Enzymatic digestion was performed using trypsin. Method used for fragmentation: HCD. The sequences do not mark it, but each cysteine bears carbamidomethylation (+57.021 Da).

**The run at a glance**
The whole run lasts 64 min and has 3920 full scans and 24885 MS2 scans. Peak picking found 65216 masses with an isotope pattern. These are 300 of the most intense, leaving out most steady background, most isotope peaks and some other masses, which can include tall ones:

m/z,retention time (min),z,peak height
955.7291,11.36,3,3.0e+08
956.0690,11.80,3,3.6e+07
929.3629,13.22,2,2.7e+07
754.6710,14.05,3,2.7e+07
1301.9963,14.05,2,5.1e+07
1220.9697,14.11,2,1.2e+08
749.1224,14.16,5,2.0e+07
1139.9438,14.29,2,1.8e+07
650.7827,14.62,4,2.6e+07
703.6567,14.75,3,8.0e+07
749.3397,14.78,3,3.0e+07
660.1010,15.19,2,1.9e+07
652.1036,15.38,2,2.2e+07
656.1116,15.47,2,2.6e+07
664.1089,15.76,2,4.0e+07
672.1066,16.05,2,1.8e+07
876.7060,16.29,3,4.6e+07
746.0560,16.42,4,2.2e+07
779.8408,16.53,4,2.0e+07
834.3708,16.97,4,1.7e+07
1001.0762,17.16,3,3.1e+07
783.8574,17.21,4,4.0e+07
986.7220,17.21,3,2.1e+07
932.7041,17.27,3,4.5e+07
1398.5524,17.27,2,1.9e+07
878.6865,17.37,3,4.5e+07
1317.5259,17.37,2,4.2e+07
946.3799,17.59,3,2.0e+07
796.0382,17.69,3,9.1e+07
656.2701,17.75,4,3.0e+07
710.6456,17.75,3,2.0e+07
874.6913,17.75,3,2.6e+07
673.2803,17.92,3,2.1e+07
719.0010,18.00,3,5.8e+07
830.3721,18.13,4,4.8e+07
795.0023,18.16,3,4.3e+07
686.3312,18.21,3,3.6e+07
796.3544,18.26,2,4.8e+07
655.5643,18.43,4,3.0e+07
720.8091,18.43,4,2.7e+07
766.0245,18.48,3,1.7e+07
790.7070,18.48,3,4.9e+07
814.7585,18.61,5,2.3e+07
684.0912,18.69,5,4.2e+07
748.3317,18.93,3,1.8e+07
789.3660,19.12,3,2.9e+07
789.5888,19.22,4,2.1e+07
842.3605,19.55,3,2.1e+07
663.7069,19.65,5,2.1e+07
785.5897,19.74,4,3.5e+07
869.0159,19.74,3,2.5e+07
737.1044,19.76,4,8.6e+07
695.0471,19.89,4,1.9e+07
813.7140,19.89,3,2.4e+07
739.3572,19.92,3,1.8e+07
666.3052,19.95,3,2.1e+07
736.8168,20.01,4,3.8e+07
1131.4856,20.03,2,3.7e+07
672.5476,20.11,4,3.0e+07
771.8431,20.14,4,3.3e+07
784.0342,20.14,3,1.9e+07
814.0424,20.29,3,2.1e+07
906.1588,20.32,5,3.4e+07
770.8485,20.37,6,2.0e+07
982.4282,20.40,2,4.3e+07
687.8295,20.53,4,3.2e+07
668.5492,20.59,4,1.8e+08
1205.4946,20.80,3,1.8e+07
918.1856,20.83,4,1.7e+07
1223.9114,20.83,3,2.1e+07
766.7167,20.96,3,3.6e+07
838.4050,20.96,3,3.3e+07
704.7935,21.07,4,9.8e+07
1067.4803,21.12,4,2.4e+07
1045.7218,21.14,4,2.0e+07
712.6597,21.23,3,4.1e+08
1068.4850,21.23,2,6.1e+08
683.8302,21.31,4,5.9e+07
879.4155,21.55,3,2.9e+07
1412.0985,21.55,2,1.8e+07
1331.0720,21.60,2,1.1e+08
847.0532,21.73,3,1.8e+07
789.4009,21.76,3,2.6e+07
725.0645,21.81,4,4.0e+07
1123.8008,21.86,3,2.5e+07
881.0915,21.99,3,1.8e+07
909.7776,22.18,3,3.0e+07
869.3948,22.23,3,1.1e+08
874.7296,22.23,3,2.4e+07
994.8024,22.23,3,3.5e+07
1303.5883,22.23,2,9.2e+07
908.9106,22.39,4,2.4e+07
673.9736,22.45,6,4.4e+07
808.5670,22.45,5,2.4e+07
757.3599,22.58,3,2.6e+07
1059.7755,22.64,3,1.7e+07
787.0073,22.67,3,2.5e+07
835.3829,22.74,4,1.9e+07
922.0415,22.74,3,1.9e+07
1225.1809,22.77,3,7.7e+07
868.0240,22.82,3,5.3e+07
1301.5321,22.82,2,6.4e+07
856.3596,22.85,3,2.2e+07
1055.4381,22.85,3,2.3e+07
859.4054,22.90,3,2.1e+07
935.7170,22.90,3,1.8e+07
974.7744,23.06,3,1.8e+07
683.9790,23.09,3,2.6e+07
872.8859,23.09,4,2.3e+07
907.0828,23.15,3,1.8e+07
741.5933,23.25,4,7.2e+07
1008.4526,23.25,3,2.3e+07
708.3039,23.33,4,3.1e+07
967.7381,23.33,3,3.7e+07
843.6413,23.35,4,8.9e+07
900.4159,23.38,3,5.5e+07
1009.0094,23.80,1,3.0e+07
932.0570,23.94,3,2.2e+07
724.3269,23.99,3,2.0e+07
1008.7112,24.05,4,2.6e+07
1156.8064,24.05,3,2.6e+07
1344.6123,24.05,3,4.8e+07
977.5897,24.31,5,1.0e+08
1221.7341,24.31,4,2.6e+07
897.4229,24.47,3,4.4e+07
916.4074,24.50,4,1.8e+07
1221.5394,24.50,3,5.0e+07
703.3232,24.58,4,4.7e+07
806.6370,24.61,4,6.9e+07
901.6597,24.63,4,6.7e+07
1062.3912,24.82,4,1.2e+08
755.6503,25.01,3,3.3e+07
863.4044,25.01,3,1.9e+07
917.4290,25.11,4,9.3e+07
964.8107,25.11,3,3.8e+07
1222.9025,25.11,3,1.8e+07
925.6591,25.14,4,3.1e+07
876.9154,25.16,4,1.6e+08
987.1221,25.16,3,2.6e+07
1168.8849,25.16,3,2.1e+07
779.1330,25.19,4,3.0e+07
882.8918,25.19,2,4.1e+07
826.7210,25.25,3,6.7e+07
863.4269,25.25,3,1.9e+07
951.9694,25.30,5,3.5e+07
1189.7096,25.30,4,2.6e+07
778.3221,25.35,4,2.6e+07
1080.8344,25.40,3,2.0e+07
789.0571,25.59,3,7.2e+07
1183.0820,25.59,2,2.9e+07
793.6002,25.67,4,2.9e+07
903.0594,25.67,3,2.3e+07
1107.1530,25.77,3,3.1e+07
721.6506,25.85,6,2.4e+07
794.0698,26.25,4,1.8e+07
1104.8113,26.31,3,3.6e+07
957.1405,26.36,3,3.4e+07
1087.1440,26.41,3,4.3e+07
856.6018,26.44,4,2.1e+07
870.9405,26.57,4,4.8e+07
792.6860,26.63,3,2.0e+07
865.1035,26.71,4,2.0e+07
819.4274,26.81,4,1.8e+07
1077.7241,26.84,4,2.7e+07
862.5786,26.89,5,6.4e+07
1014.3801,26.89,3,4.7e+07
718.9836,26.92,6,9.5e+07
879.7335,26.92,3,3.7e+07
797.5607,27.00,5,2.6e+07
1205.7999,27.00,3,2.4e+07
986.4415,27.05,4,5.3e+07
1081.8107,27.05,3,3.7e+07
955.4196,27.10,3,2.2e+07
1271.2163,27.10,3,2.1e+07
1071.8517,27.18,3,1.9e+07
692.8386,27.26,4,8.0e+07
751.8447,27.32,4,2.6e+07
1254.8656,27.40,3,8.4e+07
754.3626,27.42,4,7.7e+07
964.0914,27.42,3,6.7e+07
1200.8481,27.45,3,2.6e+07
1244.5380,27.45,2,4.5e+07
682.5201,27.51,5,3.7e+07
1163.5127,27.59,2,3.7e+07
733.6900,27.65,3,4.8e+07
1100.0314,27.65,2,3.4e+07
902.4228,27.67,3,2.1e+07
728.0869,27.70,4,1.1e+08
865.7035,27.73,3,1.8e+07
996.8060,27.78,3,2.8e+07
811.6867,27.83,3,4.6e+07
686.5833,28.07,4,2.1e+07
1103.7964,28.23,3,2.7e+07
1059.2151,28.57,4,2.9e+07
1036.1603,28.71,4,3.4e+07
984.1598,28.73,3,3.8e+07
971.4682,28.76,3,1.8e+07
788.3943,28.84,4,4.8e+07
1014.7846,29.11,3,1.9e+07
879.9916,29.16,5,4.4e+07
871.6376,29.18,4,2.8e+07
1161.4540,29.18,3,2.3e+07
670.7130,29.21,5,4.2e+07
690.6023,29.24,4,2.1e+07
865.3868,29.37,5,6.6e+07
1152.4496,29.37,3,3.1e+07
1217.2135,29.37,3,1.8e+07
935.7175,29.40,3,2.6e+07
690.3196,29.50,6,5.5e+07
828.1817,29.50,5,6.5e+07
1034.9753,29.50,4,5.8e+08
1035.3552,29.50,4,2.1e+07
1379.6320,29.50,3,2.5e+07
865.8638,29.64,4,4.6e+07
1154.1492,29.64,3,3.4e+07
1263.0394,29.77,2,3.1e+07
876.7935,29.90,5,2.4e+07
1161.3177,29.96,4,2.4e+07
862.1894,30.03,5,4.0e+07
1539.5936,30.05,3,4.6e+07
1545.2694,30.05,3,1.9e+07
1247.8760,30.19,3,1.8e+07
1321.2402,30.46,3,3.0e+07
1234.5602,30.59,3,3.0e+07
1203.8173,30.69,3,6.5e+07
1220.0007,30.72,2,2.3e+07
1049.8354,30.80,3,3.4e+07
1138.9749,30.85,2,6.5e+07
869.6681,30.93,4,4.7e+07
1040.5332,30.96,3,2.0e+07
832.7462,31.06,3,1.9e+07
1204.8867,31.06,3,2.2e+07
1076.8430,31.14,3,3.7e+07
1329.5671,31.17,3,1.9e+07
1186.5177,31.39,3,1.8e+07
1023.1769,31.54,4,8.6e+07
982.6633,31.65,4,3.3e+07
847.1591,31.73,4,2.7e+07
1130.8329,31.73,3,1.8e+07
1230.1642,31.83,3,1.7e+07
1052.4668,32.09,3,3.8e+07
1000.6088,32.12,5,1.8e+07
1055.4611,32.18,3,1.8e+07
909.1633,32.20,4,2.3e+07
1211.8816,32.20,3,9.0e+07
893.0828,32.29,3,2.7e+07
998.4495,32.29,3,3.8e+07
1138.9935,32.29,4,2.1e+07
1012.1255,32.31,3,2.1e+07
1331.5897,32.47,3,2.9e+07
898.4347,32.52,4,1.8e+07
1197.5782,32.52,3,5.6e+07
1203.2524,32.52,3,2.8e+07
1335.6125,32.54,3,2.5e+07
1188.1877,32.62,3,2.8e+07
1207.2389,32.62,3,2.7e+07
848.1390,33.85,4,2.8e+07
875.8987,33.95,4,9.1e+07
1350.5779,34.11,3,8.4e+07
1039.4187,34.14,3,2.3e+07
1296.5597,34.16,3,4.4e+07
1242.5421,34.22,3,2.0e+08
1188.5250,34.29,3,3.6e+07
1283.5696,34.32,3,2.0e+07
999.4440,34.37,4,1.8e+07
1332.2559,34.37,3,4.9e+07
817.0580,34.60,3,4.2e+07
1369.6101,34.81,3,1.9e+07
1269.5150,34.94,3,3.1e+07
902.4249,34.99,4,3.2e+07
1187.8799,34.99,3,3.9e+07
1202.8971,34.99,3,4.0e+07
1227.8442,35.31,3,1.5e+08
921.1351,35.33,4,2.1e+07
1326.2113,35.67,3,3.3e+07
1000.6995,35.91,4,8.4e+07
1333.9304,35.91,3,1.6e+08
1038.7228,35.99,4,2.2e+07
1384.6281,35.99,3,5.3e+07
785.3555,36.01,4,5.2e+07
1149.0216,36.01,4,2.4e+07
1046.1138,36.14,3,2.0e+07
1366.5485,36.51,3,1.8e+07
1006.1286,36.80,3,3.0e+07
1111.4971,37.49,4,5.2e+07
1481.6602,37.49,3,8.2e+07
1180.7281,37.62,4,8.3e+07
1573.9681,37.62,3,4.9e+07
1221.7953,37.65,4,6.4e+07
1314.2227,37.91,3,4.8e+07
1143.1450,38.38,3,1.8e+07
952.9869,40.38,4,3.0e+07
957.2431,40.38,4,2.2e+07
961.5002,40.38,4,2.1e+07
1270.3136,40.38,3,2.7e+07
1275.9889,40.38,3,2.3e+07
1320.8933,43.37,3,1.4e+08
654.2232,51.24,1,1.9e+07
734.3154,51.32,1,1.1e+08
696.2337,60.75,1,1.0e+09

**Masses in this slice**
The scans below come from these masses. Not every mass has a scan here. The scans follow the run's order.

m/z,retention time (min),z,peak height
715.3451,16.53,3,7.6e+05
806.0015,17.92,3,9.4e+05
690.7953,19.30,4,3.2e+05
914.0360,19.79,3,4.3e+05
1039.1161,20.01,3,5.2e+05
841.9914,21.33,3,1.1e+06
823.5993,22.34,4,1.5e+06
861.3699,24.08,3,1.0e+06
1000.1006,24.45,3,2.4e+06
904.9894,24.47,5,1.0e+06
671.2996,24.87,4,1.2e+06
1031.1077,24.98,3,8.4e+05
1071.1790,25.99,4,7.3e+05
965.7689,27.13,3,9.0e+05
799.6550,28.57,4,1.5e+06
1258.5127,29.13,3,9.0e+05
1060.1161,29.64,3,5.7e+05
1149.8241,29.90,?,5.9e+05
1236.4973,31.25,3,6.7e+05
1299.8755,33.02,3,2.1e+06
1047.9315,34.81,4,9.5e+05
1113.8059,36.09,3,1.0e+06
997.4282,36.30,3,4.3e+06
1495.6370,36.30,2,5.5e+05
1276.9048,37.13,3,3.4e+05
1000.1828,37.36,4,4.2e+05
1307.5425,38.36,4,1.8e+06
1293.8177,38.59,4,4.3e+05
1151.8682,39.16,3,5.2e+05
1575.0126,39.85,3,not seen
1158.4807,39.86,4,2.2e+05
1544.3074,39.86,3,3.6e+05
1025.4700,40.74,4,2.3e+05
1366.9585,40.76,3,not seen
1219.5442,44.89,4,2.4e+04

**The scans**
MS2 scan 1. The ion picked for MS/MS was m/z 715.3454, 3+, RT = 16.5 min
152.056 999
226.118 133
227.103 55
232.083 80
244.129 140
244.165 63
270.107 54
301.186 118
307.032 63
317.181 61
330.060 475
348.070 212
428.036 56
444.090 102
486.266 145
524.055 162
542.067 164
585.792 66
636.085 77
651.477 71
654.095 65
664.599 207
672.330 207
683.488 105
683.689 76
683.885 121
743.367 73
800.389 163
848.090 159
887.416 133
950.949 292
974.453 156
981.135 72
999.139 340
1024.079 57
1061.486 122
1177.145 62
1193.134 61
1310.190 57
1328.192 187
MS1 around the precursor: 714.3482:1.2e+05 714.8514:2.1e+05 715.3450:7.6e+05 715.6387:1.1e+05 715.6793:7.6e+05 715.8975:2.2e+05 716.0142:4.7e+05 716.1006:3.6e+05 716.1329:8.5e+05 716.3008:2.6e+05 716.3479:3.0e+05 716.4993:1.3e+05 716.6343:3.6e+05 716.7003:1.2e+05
Interpreted peaks:
mz,ion
244.165,y2 +PK
301.186,y3 +G
486.266,y5 +GQ
672.330,y7 +GE
743.367,y8 +A
800.389,y9 +G
887.416,y10 +S
974.453,y11 +S
1061.486,y12 +S
244.129,b2 +KD
585.792,b12^2
226.118,b2-H2O
227.103,b2-NH3
Rank 1: KDPSKN(deam)QGGGLSSSGAGEGQGPK (75%); alternatively KDPSKNQ(deam)GGGLSSSGAGEGQGPK (10%)

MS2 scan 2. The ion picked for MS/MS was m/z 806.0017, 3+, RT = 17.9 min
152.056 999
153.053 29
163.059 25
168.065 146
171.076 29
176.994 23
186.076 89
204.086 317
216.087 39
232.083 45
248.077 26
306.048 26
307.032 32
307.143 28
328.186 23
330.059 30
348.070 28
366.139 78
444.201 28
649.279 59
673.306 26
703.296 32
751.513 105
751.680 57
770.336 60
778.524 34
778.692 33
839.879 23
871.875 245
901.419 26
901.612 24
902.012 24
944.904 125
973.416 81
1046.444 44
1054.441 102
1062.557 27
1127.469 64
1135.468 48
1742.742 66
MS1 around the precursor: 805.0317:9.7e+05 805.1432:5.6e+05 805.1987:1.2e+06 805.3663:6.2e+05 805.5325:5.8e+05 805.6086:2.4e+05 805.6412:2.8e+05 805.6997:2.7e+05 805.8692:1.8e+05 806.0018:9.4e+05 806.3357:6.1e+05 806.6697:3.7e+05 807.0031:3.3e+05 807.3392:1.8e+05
Interpreted peaks:
mz,ion
307.143,y2 +CK
444.201,y3 +H
673.306,y5 +TQ
1046.444,y8-H2O
168.065,oxonium HexNAc-2H2O
186.076,oxonium HexNAc-H2O
204.086,oxonium HexNAc
366.139,oxonium HexHexNAc
649.279,Y2^3
703.296,Y3^3
770.336,Y0^2
871.875,Y1^2
944.904,Y1+Fuc^2
973.416,Y2^2
1054.441,Y3^2
1135.468,Y4^2
1742.742,Y1
Rank 1: AM(ox)SGINN(HexNAc2Hex2Fuc1)YTQHCK (90%)

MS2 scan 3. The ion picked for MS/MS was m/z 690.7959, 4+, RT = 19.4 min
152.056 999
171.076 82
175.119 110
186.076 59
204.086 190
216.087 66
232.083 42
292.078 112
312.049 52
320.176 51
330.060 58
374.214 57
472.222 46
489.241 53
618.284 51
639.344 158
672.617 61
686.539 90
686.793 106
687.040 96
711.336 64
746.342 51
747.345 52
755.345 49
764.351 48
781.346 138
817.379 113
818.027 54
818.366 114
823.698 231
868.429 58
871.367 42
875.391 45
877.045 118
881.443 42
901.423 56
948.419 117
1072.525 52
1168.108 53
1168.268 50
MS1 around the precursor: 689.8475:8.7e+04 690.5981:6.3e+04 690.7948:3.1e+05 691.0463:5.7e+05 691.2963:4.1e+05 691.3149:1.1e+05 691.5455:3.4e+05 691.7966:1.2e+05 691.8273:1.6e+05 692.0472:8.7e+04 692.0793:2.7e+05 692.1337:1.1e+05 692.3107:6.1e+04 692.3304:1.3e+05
Interpreted peaks:
mz,ion
175.119,y1 +R
374.214,y3 +AQ
489.241,y4 +D
618.284,y5 +E
746.342,y6 +Q
817.379,y7 +A
948.419,y8 +M
764.351,y13^2
823.698,y21^3
877.045,y22^3 +C
292.078,b2 +MC
755.345,y13-H2O^2
686.539,parent-NH3^4
686.793,parent-NH3^4 iso1
687.040,parent-NH3^4 iso2
Rank 1: MCQGNRDENQSINHQMAQEDAQR (90%)

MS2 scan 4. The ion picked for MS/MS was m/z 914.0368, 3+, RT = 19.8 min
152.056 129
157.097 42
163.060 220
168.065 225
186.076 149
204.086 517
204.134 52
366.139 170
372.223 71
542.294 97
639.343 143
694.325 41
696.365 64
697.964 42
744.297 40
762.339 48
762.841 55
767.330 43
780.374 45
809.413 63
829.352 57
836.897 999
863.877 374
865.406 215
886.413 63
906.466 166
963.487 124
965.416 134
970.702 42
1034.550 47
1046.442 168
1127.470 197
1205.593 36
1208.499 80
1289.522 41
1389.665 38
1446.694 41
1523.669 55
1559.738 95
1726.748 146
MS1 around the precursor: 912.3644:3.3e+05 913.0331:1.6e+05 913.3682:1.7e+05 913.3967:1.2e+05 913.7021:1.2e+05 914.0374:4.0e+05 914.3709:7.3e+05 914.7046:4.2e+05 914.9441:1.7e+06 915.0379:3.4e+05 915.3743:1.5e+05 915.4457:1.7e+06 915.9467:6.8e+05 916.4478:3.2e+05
Interpreted peaks: no ion series assigned
Rank 1: no reliable match

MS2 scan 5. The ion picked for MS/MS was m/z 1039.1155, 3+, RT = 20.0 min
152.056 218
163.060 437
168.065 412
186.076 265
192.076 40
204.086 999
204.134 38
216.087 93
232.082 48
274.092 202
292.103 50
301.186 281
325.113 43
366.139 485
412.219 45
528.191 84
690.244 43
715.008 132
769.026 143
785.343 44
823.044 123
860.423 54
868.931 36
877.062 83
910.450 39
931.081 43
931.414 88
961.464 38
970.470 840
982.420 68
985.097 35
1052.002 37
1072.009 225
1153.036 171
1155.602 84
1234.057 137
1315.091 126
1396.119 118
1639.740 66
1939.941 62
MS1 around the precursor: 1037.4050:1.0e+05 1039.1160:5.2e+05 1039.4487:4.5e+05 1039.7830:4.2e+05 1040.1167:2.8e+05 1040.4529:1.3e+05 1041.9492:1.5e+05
Interpreted peaks: no ion series assigned
Rank 1: no confident match

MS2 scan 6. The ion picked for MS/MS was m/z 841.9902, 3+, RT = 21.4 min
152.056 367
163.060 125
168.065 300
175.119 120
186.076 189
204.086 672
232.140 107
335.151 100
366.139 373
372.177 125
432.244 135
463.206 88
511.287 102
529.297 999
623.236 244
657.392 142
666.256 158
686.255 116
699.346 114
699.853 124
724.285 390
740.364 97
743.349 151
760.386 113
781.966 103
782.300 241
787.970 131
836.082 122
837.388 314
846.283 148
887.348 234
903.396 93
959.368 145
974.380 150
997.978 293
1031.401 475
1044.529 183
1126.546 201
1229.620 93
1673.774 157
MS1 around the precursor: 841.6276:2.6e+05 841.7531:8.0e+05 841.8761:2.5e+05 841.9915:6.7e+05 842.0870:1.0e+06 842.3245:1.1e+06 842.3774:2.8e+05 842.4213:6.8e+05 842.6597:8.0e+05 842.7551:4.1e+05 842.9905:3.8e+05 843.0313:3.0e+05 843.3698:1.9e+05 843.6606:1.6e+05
Interpreted peaks:
mz,ion
175.119,y1 +R
623.236,b10^2
959.368,y17-NH3^2
Rank 1: WKCDGDHDCADGSDEKDCTPR (45%)
Likely co-fragmented peptide: KTGSPGGPGVSGGSPAGGAGGGSSGLPPSTK (3+), giving y4 432.244, y5 529.297, y12 1044.529, b14 1126.546, y15 1229.620

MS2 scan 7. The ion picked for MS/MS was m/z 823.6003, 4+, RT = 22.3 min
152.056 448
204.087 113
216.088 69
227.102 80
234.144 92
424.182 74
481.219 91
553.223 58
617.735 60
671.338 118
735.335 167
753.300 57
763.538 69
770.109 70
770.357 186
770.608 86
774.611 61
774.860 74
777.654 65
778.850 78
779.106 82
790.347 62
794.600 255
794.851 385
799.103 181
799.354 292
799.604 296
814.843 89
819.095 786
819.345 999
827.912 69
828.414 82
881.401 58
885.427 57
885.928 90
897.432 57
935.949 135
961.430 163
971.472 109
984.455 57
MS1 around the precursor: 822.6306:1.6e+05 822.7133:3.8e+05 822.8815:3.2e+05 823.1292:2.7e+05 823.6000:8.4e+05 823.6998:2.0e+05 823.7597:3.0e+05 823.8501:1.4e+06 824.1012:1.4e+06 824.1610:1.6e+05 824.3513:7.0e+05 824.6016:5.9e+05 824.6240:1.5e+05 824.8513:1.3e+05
Interpreted peaks:
mz,ion
234.144,y2 +SK
735.335,y6
961.430,y8 +PE
481.219,y8^2
827.912,y15^2
885.427,y16^2 +D
935.949,y17^2 +T
971.472,y18^2 +A
777.654,b21^3
671.338,y6-CH4SO
424.182,y7-NH3^2
897.432,y8-CH4SO
799.103,parent-H3PO4^4
819.095,parent-H2O^4
819.345,parent-NH3^4
227.102,internal PE
799.354,parent-H3PO4^4 iso1
799.604,parent-H3PO4^4 iso2
828.414,y15^2 iso1
885.928,y16^2 iso1
Rank 1: EDS(ph)KEAEKS(ph)GEATDGARPQALPEPM(ox)QESK (55%); alternatively EDS(ph)KEAEKS(ph)GEATDGARPQALPEP(ox)MQESK (20%)

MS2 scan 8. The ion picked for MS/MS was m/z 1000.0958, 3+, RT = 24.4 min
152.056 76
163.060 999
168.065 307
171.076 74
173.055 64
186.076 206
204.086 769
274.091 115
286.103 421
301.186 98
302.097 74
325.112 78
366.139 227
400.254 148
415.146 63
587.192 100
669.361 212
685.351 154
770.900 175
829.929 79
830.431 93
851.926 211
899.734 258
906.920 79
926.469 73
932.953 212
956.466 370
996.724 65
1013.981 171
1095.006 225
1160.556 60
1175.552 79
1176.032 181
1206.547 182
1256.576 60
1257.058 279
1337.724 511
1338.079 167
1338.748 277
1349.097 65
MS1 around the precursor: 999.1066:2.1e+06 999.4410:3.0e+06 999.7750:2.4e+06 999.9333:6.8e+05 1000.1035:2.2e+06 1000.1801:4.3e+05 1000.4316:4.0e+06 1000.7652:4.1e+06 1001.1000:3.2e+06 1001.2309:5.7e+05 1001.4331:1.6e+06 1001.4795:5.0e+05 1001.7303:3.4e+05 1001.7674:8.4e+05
Interpreted peaks:
mz,ion
301.186,y3 +GPK
400.254,y4 +V
685.351,y7 +P(ox)GD
956.466,y10 +P(ox)GT
1160.556,y12 +GF
906.920,y19^2
1206.547,y25^2
1349.097,y28^2 +P(ox)GD
899.734,y28^3
173.055,b2 +DG
302.097,b3 +E
415.146,b4 +P(ox)
587.192,b6 +GD
Rank 1: DGEP(ox)GDP(ox)GEDGKPGDTGPQGFP(ox)GTP(ox)GDVGPK (35%)

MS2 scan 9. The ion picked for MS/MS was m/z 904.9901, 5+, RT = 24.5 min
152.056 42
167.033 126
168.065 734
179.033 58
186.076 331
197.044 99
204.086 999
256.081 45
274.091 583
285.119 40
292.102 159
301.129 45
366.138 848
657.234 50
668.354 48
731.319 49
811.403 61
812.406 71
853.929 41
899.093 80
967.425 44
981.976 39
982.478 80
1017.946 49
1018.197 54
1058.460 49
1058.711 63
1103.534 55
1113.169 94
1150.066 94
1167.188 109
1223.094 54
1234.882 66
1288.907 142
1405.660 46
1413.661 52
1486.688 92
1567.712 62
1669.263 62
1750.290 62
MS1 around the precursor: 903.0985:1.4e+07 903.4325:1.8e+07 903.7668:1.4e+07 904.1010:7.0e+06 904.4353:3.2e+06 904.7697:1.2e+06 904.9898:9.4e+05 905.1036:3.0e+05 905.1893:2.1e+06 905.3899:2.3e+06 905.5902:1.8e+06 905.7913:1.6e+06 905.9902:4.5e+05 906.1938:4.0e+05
Interpreted peaks: no ion series assigned
Rank 1: no confident match

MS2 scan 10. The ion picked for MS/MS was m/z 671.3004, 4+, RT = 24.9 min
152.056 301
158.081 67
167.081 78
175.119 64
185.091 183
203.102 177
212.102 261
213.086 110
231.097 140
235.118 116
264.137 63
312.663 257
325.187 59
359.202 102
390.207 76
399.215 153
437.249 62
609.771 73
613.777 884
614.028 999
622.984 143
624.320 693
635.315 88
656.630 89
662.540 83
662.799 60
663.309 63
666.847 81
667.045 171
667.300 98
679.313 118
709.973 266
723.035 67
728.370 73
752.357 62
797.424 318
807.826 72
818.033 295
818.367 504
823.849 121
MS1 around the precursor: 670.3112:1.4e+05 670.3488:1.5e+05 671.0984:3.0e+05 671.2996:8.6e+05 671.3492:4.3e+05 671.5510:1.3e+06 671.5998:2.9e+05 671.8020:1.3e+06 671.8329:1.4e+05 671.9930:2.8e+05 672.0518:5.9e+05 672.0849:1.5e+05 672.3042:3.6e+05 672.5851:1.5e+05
Interpreted peaks:
mz,ion
175.119,y1 +R
390.207,y3 +TN
264.137,y4^2 +H
624.320,y5 +P
312.663,y5^2
656.630,y17^3
709.973,y18^3 +C
818.033,y21^3 +PNI
613.777,y21^4
231.097,b2 +ET
213.086,b2-H2O
203.102,a2
667.045,parent-NH3^4
325.187,internal PNI
614.028,y21^4 iso1
667.300,parent-NH3^4 iso1
818.367,y21^3 iso1
Rank 1: ETPNICPHSGENTEYDTIPHTNR (90%)

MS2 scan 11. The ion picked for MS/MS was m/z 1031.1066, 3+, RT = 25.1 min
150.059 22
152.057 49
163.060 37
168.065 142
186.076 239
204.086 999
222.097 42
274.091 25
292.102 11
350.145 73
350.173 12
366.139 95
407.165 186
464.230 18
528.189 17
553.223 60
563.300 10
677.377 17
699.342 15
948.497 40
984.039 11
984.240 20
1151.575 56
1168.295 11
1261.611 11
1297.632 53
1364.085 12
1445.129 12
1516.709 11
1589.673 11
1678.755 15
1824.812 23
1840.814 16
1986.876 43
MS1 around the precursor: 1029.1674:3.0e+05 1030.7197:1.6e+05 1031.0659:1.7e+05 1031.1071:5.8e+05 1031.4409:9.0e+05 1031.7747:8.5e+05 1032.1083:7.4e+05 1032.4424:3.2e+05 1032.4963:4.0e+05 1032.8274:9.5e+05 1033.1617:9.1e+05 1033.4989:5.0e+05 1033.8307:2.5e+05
Interpreted peaks:
mz,ion
464.230,y3 +WMK
563.300,y4 +V
168.065,oxonium HexNAc-2H2O
186.076,oxonium HexNAc-H2O
204.086,oxonium HexNAc
274.091,oxonium NeuAc-H2O
292.102,oxonium NeuAc
366.139,oxonium HexHexNAc
528.189,oxonium Hex2HexNAc
948.497,Y0
1151.575,Y1
1297.632,Y1+Fuc
1516.709,Y3
1678.755,Y4
1840.814,Y5
Rank 1: N(HexNAc6Hex3Fuc1NeuAc1)ATVVWMK selected as M+1 (90%)

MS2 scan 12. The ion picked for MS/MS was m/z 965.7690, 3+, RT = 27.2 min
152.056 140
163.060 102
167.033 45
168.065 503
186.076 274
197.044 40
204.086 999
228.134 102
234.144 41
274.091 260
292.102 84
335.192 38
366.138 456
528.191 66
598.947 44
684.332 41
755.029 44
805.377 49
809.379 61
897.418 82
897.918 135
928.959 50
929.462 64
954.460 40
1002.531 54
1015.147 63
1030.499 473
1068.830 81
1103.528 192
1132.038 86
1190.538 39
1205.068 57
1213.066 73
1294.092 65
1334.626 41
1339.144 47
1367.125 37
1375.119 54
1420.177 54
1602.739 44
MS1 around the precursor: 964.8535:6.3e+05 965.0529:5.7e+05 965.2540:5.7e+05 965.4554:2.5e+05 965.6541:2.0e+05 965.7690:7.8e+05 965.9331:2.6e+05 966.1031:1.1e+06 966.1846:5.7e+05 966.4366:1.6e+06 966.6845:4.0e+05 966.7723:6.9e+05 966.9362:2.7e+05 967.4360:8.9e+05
Interpreted peaks:
mz,ion
234.144,y2 +SK
335.192,y3 +T
684.332,y5 +WY
228.134,b2 +VQ
954.460,y8-NH3
168.065,oxonium HexNAc-2H2O
186.076,oxonium HexNAc-H2O
204.086,oxonium HexNAc
366.138,oxonium HexHexNAc
528.191,oxonium Hex2HexNAc
755.029,Y2^3
928.959,Y0^2
1030.499,Y1^2
1103.528,Y1+Fuc^2
1132.038,Y2^2
1205.068,Y2+Fuc^2
1213.066,Y3^2
1294.092,Y4^2
1375.119,Y5^2
929.462,Y0^2 iso1
Rank 1: VQWEKNTTSVWYTSK plus an N-glycan near 1038 Da; its composition is open (90%)

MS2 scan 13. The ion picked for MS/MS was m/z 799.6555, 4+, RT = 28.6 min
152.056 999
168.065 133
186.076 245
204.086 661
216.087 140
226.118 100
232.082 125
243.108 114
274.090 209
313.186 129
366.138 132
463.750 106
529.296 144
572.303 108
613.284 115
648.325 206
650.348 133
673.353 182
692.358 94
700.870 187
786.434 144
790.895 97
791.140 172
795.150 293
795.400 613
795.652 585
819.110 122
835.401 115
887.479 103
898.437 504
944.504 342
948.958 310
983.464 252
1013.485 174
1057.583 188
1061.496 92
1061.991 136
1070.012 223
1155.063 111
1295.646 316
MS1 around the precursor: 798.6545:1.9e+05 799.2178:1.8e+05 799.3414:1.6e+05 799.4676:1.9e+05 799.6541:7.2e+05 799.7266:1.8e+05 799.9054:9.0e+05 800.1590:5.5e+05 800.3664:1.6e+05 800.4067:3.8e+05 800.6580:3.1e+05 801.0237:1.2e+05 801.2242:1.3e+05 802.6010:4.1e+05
Interpreted peaks:
mz,ion
613.284,y5
983.464,y9
1295.646,y12 +PSK
648.325,y12^2
898.437,y17^2
948.958,y18^2 +T
1070.012,y20^2 +NQ
1155.063,y22^2 +GI
572.303,b6
673.353,b7 +T
786.434,b8 +L
887.479,b9 +T
944.504,b10 +G
1057.583,b11 +I
529.296,b11^2
650.348,b13^2 +NQ
700.870,b14^2 +T
1061.496,y20-NH3^2
463.750,b10-H2O^2
692.358,b14-NH3^2
795.150,parent-H2O^4
795.400,parent-NH3^4
243.108,internal NQ
313.186,internal PSK
795.652,parent-NH3^4 iso1
1061.991,y20-NH3^2 iso1
Rank 1: KATDGVTLTGINQTGDQSLPSKPSSVSSYEK (90%)

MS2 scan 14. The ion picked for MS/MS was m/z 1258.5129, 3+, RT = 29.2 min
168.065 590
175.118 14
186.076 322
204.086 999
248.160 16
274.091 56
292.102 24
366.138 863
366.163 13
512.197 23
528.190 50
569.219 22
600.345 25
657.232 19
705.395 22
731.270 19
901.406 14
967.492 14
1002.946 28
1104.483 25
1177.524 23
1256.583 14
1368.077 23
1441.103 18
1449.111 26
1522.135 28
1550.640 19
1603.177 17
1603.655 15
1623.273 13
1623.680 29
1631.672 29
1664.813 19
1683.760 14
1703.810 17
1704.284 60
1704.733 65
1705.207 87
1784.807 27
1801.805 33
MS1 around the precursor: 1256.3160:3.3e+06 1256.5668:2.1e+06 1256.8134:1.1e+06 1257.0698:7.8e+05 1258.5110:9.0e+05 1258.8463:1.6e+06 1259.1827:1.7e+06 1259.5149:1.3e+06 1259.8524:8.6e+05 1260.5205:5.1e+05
Interpreted peaks:
mz,ion
248.160,y2 +TK
705.395,y6
967.492,y8 +FD
1256.583,y11 +SSD
1683.760,y15-NH3
168.065,oxonium HexNAc-2H2O
186.076,oxonium HexNAc-H2O
204.086,oxonium HexNAc
366.138,oxonium HexHexNAc
512.197,oxonium HexHexNAcFuc
528.190,oxonium Hex2HexNAc
901.406,Y0^2
1002.946,Y1^2
1104.483,Y2^2
1177.524,Y2+Fuc^2
1801.805,Y0
Rank 1: TAVNCSSDFDACLITK with an N-glycan of about 1972 Da, composition not settled (90%)

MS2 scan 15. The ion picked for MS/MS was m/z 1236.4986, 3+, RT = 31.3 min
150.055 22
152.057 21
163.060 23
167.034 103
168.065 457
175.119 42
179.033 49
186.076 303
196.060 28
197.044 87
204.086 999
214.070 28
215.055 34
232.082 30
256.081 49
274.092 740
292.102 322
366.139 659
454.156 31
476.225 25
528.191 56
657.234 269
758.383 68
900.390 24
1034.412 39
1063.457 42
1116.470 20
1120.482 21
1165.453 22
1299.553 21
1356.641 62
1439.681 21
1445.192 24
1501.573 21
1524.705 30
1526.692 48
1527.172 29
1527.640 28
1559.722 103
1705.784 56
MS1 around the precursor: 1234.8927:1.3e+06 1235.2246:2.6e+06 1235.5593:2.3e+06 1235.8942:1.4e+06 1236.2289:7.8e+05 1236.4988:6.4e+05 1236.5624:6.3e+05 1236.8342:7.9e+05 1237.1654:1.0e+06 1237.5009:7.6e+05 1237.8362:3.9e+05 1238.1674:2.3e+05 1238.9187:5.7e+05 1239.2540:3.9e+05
Interpreted peaks: no ion series assigned
Rank 1: no confident match

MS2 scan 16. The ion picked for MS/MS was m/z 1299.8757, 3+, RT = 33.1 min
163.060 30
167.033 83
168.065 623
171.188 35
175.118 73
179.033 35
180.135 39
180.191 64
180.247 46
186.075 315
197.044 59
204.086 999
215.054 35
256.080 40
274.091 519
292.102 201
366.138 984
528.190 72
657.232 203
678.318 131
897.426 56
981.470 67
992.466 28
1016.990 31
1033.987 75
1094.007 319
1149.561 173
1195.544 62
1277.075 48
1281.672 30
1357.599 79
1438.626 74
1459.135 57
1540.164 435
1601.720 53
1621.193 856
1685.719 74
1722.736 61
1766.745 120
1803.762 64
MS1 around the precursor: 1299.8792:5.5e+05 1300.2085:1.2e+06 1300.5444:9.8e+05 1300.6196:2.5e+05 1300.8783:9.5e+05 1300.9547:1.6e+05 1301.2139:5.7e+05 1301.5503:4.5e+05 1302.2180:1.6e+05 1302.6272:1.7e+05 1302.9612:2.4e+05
Interpreted peaks: no ion series assigned
Rank 1: no reliable match

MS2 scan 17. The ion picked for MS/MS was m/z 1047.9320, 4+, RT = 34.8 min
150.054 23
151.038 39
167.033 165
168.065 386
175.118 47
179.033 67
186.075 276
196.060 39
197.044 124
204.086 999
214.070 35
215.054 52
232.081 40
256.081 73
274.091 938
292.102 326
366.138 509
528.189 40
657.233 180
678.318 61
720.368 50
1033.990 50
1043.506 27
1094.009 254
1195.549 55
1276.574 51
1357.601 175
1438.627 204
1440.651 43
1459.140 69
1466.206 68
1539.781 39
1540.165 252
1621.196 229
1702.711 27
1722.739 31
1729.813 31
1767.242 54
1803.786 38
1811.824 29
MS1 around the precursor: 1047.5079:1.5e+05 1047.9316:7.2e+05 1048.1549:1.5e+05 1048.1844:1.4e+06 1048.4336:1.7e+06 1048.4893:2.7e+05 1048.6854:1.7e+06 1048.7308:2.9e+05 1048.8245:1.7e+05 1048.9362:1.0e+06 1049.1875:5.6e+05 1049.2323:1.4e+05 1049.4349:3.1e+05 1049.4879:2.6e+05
Interpreted peaks: no ion series assigned
Rank 1: unassigned

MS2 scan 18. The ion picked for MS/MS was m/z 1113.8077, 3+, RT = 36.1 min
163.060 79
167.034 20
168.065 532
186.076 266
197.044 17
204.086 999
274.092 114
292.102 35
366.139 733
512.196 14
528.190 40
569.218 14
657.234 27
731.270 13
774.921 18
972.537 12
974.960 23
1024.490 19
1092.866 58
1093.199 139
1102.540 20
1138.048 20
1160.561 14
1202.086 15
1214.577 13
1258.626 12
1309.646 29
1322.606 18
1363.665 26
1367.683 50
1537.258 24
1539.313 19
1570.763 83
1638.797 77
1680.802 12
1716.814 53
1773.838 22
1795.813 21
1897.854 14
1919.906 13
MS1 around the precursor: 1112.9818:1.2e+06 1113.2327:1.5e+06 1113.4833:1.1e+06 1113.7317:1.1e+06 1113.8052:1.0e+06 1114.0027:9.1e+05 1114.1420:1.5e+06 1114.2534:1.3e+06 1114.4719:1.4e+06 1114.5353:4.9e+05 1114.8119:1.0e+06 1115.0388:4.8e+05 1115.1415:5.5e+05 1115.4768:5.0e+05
Interpreted peaks: no ion series assigned
Rank 1: no peptide assigned

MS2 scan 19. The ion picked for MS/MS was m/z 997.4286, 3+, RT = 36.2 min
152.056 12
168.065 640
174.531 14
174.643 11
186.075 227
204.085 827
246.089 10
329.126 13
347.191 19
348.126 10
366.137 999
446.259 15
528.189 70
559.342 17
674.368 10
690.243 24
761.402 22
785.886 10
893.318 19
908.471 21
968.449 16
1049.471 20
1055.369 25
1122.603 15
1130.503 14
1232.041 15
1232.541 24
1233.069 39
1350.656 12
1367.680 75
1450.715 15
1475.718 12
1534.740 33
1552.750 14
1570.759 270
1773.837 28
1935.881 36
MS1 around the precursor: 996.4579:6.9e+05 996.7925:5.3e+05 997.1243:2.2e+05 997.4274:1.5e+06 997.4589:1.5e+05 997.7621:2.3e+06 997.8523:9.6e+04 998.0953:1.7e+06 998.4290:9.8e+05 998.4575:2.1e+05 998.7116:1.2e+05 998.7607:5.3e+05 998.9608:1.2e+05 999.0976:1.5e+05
Interpreted peaks:
mz,ion
347.191,y3 +AEK
446.259,y4 +V
559.342,y5 +L
674.368,y6 +D
761.402,y7 +S
908.471,y8 +F
1122.603,y10 +TL
246.089,b2 +NM
329.126,b3-H2O
168.065,oxonium HexNAc-2H2O
186.075,oxonium HexNAc-H2O
204.085,oxonium HexNAc
366.137,oxonium HexHexNAc
528.189,oxonium Hex2HexNAc
785.886,Y1^2
968.449,Y3^2
1049.471,Y4^2
1130.503,Y5^2
1367.680,Y0
1570.759,Y1
1773.837,Y2
1935.881,Y3
Rank 1: N(HexNAc4Hex5)MTLFSDLVAEK (90%)

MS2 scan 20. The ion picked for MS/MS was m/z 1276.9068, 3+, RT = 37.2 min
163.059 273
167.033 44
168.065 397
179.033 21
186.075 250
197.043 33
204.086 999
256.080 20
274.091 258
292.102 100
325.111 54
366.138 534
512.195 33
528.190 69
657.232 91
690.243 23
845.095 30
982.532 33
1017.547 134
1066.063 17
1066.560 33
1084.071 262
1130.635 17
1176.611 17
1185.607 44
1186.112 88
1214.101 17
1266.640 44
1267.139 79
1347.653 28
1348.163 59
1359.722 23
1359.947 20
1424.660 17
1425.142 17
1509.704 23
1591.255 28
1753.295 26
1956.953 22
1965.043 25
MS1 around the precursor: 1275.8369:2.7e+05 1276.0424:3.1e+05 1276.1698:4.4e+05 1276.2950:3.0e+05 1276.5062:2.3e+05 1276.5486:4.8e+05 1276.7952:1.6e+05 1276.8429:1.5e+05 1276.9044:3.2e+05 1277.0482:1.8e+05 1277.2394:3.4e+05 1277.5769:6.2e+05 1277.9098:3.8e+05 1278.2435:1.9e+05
Interpreted peaks:
mz,ion
1017.547,y8
1130.635,y9 +I
1359.722,y11 +QT
168.065,oxonium HexNAc-2H2O
186.075,oxonium HexNAc-H2O
204.086,oxonium HexNAc
366.138,oxonium HexHexNAc
528.190,oxonium Hex2HexNAc
982.532,Y0^2
1084.071,Y1^2
1185.607,Y2^2
1266.640,Y3^2
1347.653,Y4^2
1186.112,Y2^2 iso1
1267.139,Y3^2 iso1
1348.163,Y4^2 iso1
Rank 1: NYTLLQTIPPFERPFK carrying about 1865 Da of N-glycan of unsettled composition (90%)

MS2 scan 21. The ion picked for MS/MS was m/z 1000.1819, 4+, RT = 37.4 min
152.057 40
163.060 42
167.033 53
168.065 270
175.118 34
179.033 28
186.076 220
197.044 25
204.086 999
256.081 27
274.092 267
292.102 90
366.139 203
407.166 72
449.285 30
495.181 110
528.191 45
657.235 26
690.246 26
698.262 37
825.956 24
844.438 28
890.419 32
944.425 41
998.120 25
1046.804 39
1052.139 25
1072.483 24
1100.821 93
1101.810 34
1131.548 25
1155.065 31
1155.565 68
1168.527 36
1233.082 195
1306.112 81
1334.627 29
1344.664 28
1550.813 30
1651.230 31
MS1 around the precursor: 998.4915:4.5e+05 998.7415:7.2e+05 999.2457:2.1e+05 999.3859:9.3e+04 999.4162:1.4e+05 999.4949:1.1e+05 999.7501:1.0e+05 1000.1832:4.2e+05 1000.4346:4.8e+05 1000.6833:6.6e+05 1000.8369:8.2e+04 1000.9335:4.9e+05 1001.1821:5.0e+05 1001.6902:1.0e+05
Interpreted peaks: no ion series assigned
Rank 1: no confident match

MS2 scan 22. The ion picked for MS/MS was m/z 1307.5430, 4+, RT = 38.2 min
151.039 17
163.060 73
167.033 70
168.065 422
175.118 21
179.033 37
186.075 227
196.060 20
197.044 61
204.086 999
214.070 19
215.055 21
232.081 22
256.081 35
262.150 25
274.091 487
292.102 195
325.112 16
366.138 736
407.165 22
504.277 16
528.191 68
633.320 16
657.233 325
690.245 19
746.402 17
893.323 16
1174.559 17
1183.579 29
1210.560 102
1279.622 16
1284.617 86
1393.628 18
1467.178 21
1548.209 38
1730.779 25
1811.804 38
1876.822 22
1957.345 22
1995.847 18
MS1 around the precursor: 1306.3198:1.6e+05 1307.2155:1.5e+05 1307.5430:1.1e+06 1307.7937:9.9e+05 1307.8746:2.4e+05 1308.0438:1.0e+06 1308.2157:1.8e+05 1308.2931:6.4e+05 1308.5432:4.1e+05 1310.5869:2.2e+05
Interpreted peaks:
mz,ion
175.118,y1 +R
262.150,y2 +S
504.277,y4 +EI
633.320,y5 +E
746.402,y6 +L
1279.622,y11
168.065,oxonium HexNAc-2H2O
186.075,oxonium HexNAc-H2O
204.086,oxonium HexNAc
274.091,oxonium NeuAc-H2O
292.102,oxonium NeuAc
366.138,oxonium HexHexNAc
528.191,oxonium Hex2HexNAc
657.233,oxonium HexHexNAcNeuAc
1284.617,Y1^2
1467.178,Y3^2
1548.209,Y4^2
Rank 1: AALAAFNAQNN(HexNAc5Hex6NeuAc3)GSNFQLEEISR selected as M+1 (90%)

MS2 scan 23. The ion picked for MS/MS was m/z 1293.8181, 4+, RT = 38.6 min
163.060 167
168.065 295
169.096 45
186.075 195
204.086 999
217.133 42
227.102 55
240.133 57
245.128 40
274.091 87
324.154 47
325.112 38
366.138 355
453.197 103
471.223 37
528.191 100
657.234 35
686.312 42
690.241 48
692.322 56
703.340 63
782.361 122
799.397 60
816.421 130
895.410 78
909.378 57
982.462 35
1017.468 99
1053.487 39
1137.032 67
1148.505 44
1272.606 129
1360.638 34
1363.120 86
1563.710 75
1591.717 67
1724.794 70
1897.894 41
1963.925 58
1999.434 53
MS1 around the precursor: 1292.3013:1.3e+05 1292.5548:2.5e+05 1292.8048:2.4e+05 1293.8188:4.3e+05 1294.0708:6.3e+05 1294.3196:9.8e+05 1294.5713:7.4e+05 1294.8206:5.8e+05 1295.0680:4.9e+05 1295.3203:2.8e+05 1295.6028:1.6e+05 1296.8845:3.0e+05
Interpreted peaks: no ion series assigned
Rank 1: no peptide assigned

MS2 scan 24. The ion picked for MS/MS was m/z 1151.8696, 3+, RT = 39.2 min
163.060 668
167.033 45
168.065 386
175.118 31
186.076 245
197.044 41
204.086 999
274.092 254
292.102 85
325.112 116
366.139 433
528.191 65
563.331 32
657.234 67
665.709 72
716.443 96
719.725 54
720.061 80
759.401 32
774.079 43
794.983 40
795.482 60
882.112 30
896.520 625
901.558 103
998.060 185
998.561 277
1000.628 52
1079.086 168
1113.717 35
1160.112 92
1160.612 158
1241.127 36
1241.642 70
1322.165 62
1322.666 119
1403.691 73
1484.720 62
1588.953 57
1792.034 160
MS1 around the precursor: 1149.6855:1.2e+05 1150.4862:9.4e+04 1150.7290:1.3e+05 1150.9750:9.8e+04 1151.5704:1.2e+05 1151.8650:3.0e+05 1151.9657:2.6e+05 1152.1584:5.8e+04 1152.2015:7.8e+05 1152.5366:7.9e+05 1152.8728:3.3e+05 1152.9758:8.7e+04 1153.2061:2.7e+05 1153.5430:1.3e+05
Interpreted peaks:
mz,ion
175.118,y1 +R
716.443,y6
901.558,y8 +GK
1000.628,y9 +V
1113.717,y10 +L
168.065,oxonium HexNAc-2H2O
186.076,oxonium HexNAc-H2O
204.086,oxonium HexNAc
366.139,oxonium HexHexNAc
528.191,oxonium Hex2HexNAc
665.709,Y2^3
719.725,Y3^3
794.983,Y0^2
896.520,Y1^2
998.060,Y2^2
1079.086,Y3^2
1160.112,Y4^2
1241.127,Y5^2
1588.953,Y0
1792.034,Y1
720.061,Y3^3 iso1
795.482,Y0^2 iso1
998.561,Y2^2 iso1
1160.612,Y4^2 iso1
Rank 1: LNFTLVGKPLLAFR carrying about 1865 Da of N-glycan of unsettled composition (90%)

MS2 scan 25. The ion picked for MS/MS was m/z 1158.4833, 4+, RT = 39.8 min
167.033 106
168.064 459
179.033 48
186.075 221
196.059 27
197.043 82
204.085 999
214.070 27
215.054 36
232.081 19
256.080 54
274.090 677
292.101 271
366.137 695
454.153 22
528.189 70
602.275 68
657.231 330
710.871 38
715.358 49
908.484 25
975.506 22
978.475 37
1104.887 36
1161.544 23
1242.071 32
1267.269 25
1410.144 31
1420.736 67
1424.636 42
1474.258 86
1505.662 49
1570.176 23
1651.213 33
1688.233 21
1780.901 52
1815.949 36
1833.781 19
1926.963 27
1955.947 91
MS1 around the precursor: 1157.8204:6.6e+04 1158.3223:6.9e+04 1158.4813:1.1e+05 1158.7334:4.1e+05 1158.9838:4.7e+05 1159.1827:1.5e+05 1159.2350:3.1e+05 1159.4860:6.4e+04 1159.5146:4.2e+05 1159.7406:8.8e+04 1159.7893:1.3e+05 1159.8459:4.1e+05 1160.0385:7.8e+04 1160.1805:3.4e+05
Interpreted peaks:
mz,ion
602.275,y5
715.358,y6 +L
975.506,y8 +FI
168.064,oxonium HexNAc-2H2O
186.075,oxonium HexNAc-H2O
204.085,oxonium HexNAc
274.090,oxonium NeuAc-H2O
292.101,oxonium NeuAc
366.137,oxonium HexHexNAc
528.189,oxonium Hex2HexNAc
657.231,oxonium HexHexNAcNeuAc
978.475,Y1^2
1242.071,Y4^2
1955.947,Y1
Rank 1: YTGNASALFILPDQDK with an N-glycan of about 2878 Da, composition not settled (90%)

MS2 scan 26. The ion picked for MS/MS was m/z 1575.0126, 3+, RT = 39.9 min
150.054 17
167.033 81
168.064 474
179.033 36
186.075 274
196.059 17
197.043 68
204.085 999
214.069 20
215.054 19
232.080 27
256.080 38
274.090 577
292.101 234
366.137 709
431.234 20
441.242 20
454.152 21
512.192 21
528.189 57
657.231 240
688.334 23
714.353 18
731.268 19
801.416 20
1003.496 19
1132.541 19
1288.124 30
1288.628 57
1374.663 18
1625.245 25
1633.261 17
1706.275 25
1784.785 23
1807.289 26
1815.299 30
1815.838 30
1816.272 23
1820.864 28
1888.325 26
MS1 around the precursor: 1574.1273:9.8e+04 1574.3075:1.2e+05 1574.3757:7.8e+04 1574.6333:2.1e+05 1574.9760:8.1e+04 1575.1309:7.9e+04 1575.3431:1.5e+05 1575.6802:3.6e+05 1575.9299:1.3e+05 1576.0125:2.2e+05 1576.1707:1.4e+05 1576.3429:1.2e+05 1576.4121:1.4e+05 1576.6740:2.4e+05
Interpreted peaks: no ion series assigned
Rank 1: no reliable match

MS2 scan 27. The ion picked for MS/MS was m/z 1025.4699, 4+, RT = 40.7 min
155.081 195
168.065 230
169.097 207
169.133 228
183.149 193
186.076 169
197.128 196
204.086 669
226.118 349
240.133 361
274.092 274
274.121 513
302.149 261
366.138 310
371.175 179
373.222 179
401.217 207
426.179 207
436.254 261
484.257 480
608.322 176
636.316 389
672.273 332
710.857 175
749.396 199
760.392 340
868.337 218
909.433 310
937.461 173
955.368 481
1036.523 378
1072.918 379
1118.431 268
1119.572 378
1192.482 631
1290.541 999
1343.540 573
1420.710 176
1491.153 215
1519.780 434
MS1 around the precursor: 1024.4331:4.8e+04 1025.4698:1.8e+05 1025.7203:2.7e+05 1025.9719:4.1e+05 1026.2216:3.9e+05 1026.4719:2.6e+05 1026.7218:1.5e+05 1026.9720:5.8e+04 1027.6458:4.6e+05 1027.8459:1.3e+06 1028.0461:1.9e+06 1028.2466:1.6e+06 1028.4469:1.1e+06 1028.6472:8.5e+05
Interpreted peaks:
mz,ion
868.337,y7
955.368,y8 +S
1118.431,y9 +Y
1343.540,y11 +PQ
672.273,y11^2
1072.918,y18^2
1192.482,y21^2 +PAA
1290.541,y23^2 +PV
274.121,b2 +LC
371.175,b3 +P
484.257,b4 +L
749.396,b7 +PPA
909.433,b8 +C
1119.572,b10 +PL
1420.710,b13 +PGF
1519.780,b14 +V
155.081,internal PG
169.097,internal PA
169.133,internal VP-CO
197.128,internal VP
226.118,internal PQ
240.133,internal PAA
302.149,internal PGF
401.217,internal PGFV
426.179,internal PPAC
436.254,internal PVPAA
636.316,internal PLPPAC
Rank 1: LCPLPPACPLPGFVPVPAAPQAGQCCPQYSCACNTSR (90%)

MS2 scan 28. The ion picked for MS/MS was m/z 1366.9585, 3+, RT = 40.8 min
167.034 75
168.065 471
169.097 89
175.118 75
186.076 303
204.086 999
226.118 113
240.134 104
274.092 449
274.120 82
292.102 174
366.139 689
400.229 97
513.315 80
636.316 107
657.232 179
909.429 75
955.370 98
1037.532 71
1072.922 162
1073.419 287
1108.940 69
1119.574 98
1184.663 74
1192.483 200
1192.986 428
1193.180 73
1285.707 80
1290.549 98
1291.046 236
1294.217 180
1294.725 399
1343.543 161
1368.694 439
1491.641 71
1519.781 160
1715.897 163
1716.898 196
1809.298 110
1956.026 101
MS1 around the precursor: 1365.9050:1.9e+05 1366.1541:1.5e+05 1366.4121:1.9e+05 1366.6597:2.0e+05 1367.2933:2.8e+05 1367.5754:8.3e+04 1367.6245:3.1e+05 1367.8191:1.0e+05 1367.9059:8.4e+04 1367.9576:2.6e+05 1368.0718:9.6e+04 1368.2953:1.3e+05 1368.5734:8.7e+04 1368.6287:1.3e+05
The same neutral mass as scan 27, at another charge and at about the same time. Shared peaks include scan 27's b8, b10, b14, y8, y11, y18^2, y21^2 and y23^2.
Interpreted peaks:
mz,ion
175.118,y1 +R
955.370,y8
1343.543,y11 +PQY
1072.922,y18^2
1192.483,y21^2 +PAA
1290.549,y23^2 +PV
274.120,b2 +LC
909.429,b8
1119.574,b10 +PL
1519.781,b14
1715.897,b16 +PV
1073.419,y18^2 iso1
1192.986,y21^2 iso1
1291.046,y23^2 iso1
1716.898,b16 iso1
Rank 1: LCPLPPACPLPGFVPVPAAPQAGQCCPQYSCACNTSR (90%)

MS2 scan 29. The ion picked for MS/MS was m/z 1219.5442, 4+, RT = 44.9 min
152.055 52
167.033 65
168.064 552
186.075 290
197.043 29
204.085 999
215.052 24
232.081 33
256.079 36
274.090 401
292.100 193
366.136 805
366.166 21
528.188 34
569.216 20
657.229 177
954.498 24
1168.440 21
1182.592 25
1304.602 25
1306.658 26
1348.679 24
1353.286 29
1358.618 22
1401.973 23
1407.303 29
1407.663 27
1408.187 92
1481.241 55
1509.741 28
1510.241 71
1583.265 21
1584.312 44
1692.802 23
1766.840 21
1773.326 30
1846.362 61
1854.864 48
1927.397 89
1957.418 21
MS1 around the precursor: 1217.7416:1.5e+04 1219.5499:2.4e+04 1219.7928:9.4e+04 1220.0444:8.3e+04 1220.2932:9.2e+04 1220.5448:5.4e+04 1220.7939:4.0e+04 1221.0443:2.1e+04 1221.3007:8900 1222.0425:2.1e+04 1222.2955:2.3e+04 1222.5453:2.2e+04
Interpreted peaks: no ion series assigned
Rank 1: none found

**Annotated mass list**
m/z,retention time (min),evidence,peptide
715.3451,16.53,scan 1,KDPSKN(deam)QGGGLSSSGAGEGQGPK (site uncertain)
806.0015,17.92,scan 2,AM(ox)SGINN(HexNAc2Hex2Fuc1)YTQHCK
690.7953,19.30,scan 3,MCQGNRDENQSINHQMAQEDAQR
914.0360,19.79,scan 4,unknown
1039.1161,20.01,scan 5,unknown
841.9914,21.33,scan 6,WKCDGDHDCADGSDEKDCTPR (only a guess)
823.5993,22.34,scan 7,EDS(ph)KEAEKS(ph)GEATDGARPQALPEPM(ox)QESK (uncertain)
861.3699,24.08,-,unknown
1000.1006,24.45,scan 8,DGEP(ox)GDP(ox)GEDGKPGDTGPQGFP(ox)GTP(ox)GDVGPK (only a guess)
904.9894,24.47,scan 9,unknown
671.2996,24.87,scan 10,ETPNICPHSGENTEYDTIPHTNR
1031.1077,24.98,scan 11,N(HexNAc6Hex3Fuc1NeuAc1)ATVVWMK selected as M+1
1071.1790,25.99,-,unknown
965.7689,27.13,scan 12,VQWEKNTTSVWYTSK plus an N-glycan near 1038 Da; its composition is open
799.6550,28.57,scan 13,KATDGVTLTGINQTGDQSLPSKPSSVSSYEK
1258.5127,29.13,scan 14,TAVNCSSDFDACLITK plus an N-glycan near 1972 Da; its composition is open
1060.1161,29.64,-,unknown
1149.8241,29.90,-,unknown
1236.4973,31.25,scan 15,unknown
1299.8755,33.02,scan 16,unknown
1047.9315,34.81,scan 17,unknown
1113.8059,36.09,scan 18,unknown
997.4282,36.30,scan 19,N(HexNAc4Hex5)MTLFSDLVAEK
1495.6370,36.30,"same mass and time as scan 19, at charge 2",N(HexNAc4Hex5)MTLFSDLVAEK
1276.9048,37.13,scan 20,"NYTLLQTIPPFERPFK, glycosylated (about 1865 Da of glycan, composition uncertain)"
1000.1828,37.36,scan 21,unknown
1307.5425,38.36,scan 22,AALAAFNAQNN(HexNAc5Hex6NeuAc3)GSNFQLEEISR selected as M+1
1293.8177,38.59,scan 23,unknown
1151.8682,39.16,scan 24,LNFTLVGKPLLAFR plus an N-glycan near 1865 Da; its composition is open
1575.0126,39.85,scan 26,unknown
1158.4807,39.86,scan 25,YTGNASALFILPDQDK plus an N-glycan near 2878 Da; its composition is open
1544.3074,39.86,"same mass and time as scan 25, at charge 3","YTGNASALFILPDQDK, glycosylated (about 2878 Da of glycan, composition uncertain)"
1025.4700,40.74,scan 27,LCPLPPACPLPGFVPVPAAPQAGQCCPQYSCACNTSR
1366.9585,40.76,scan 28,LCPLPPACPLPGFVPVPAAPQAGQCCPQYSCACNTSR
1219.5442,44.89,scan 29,unknown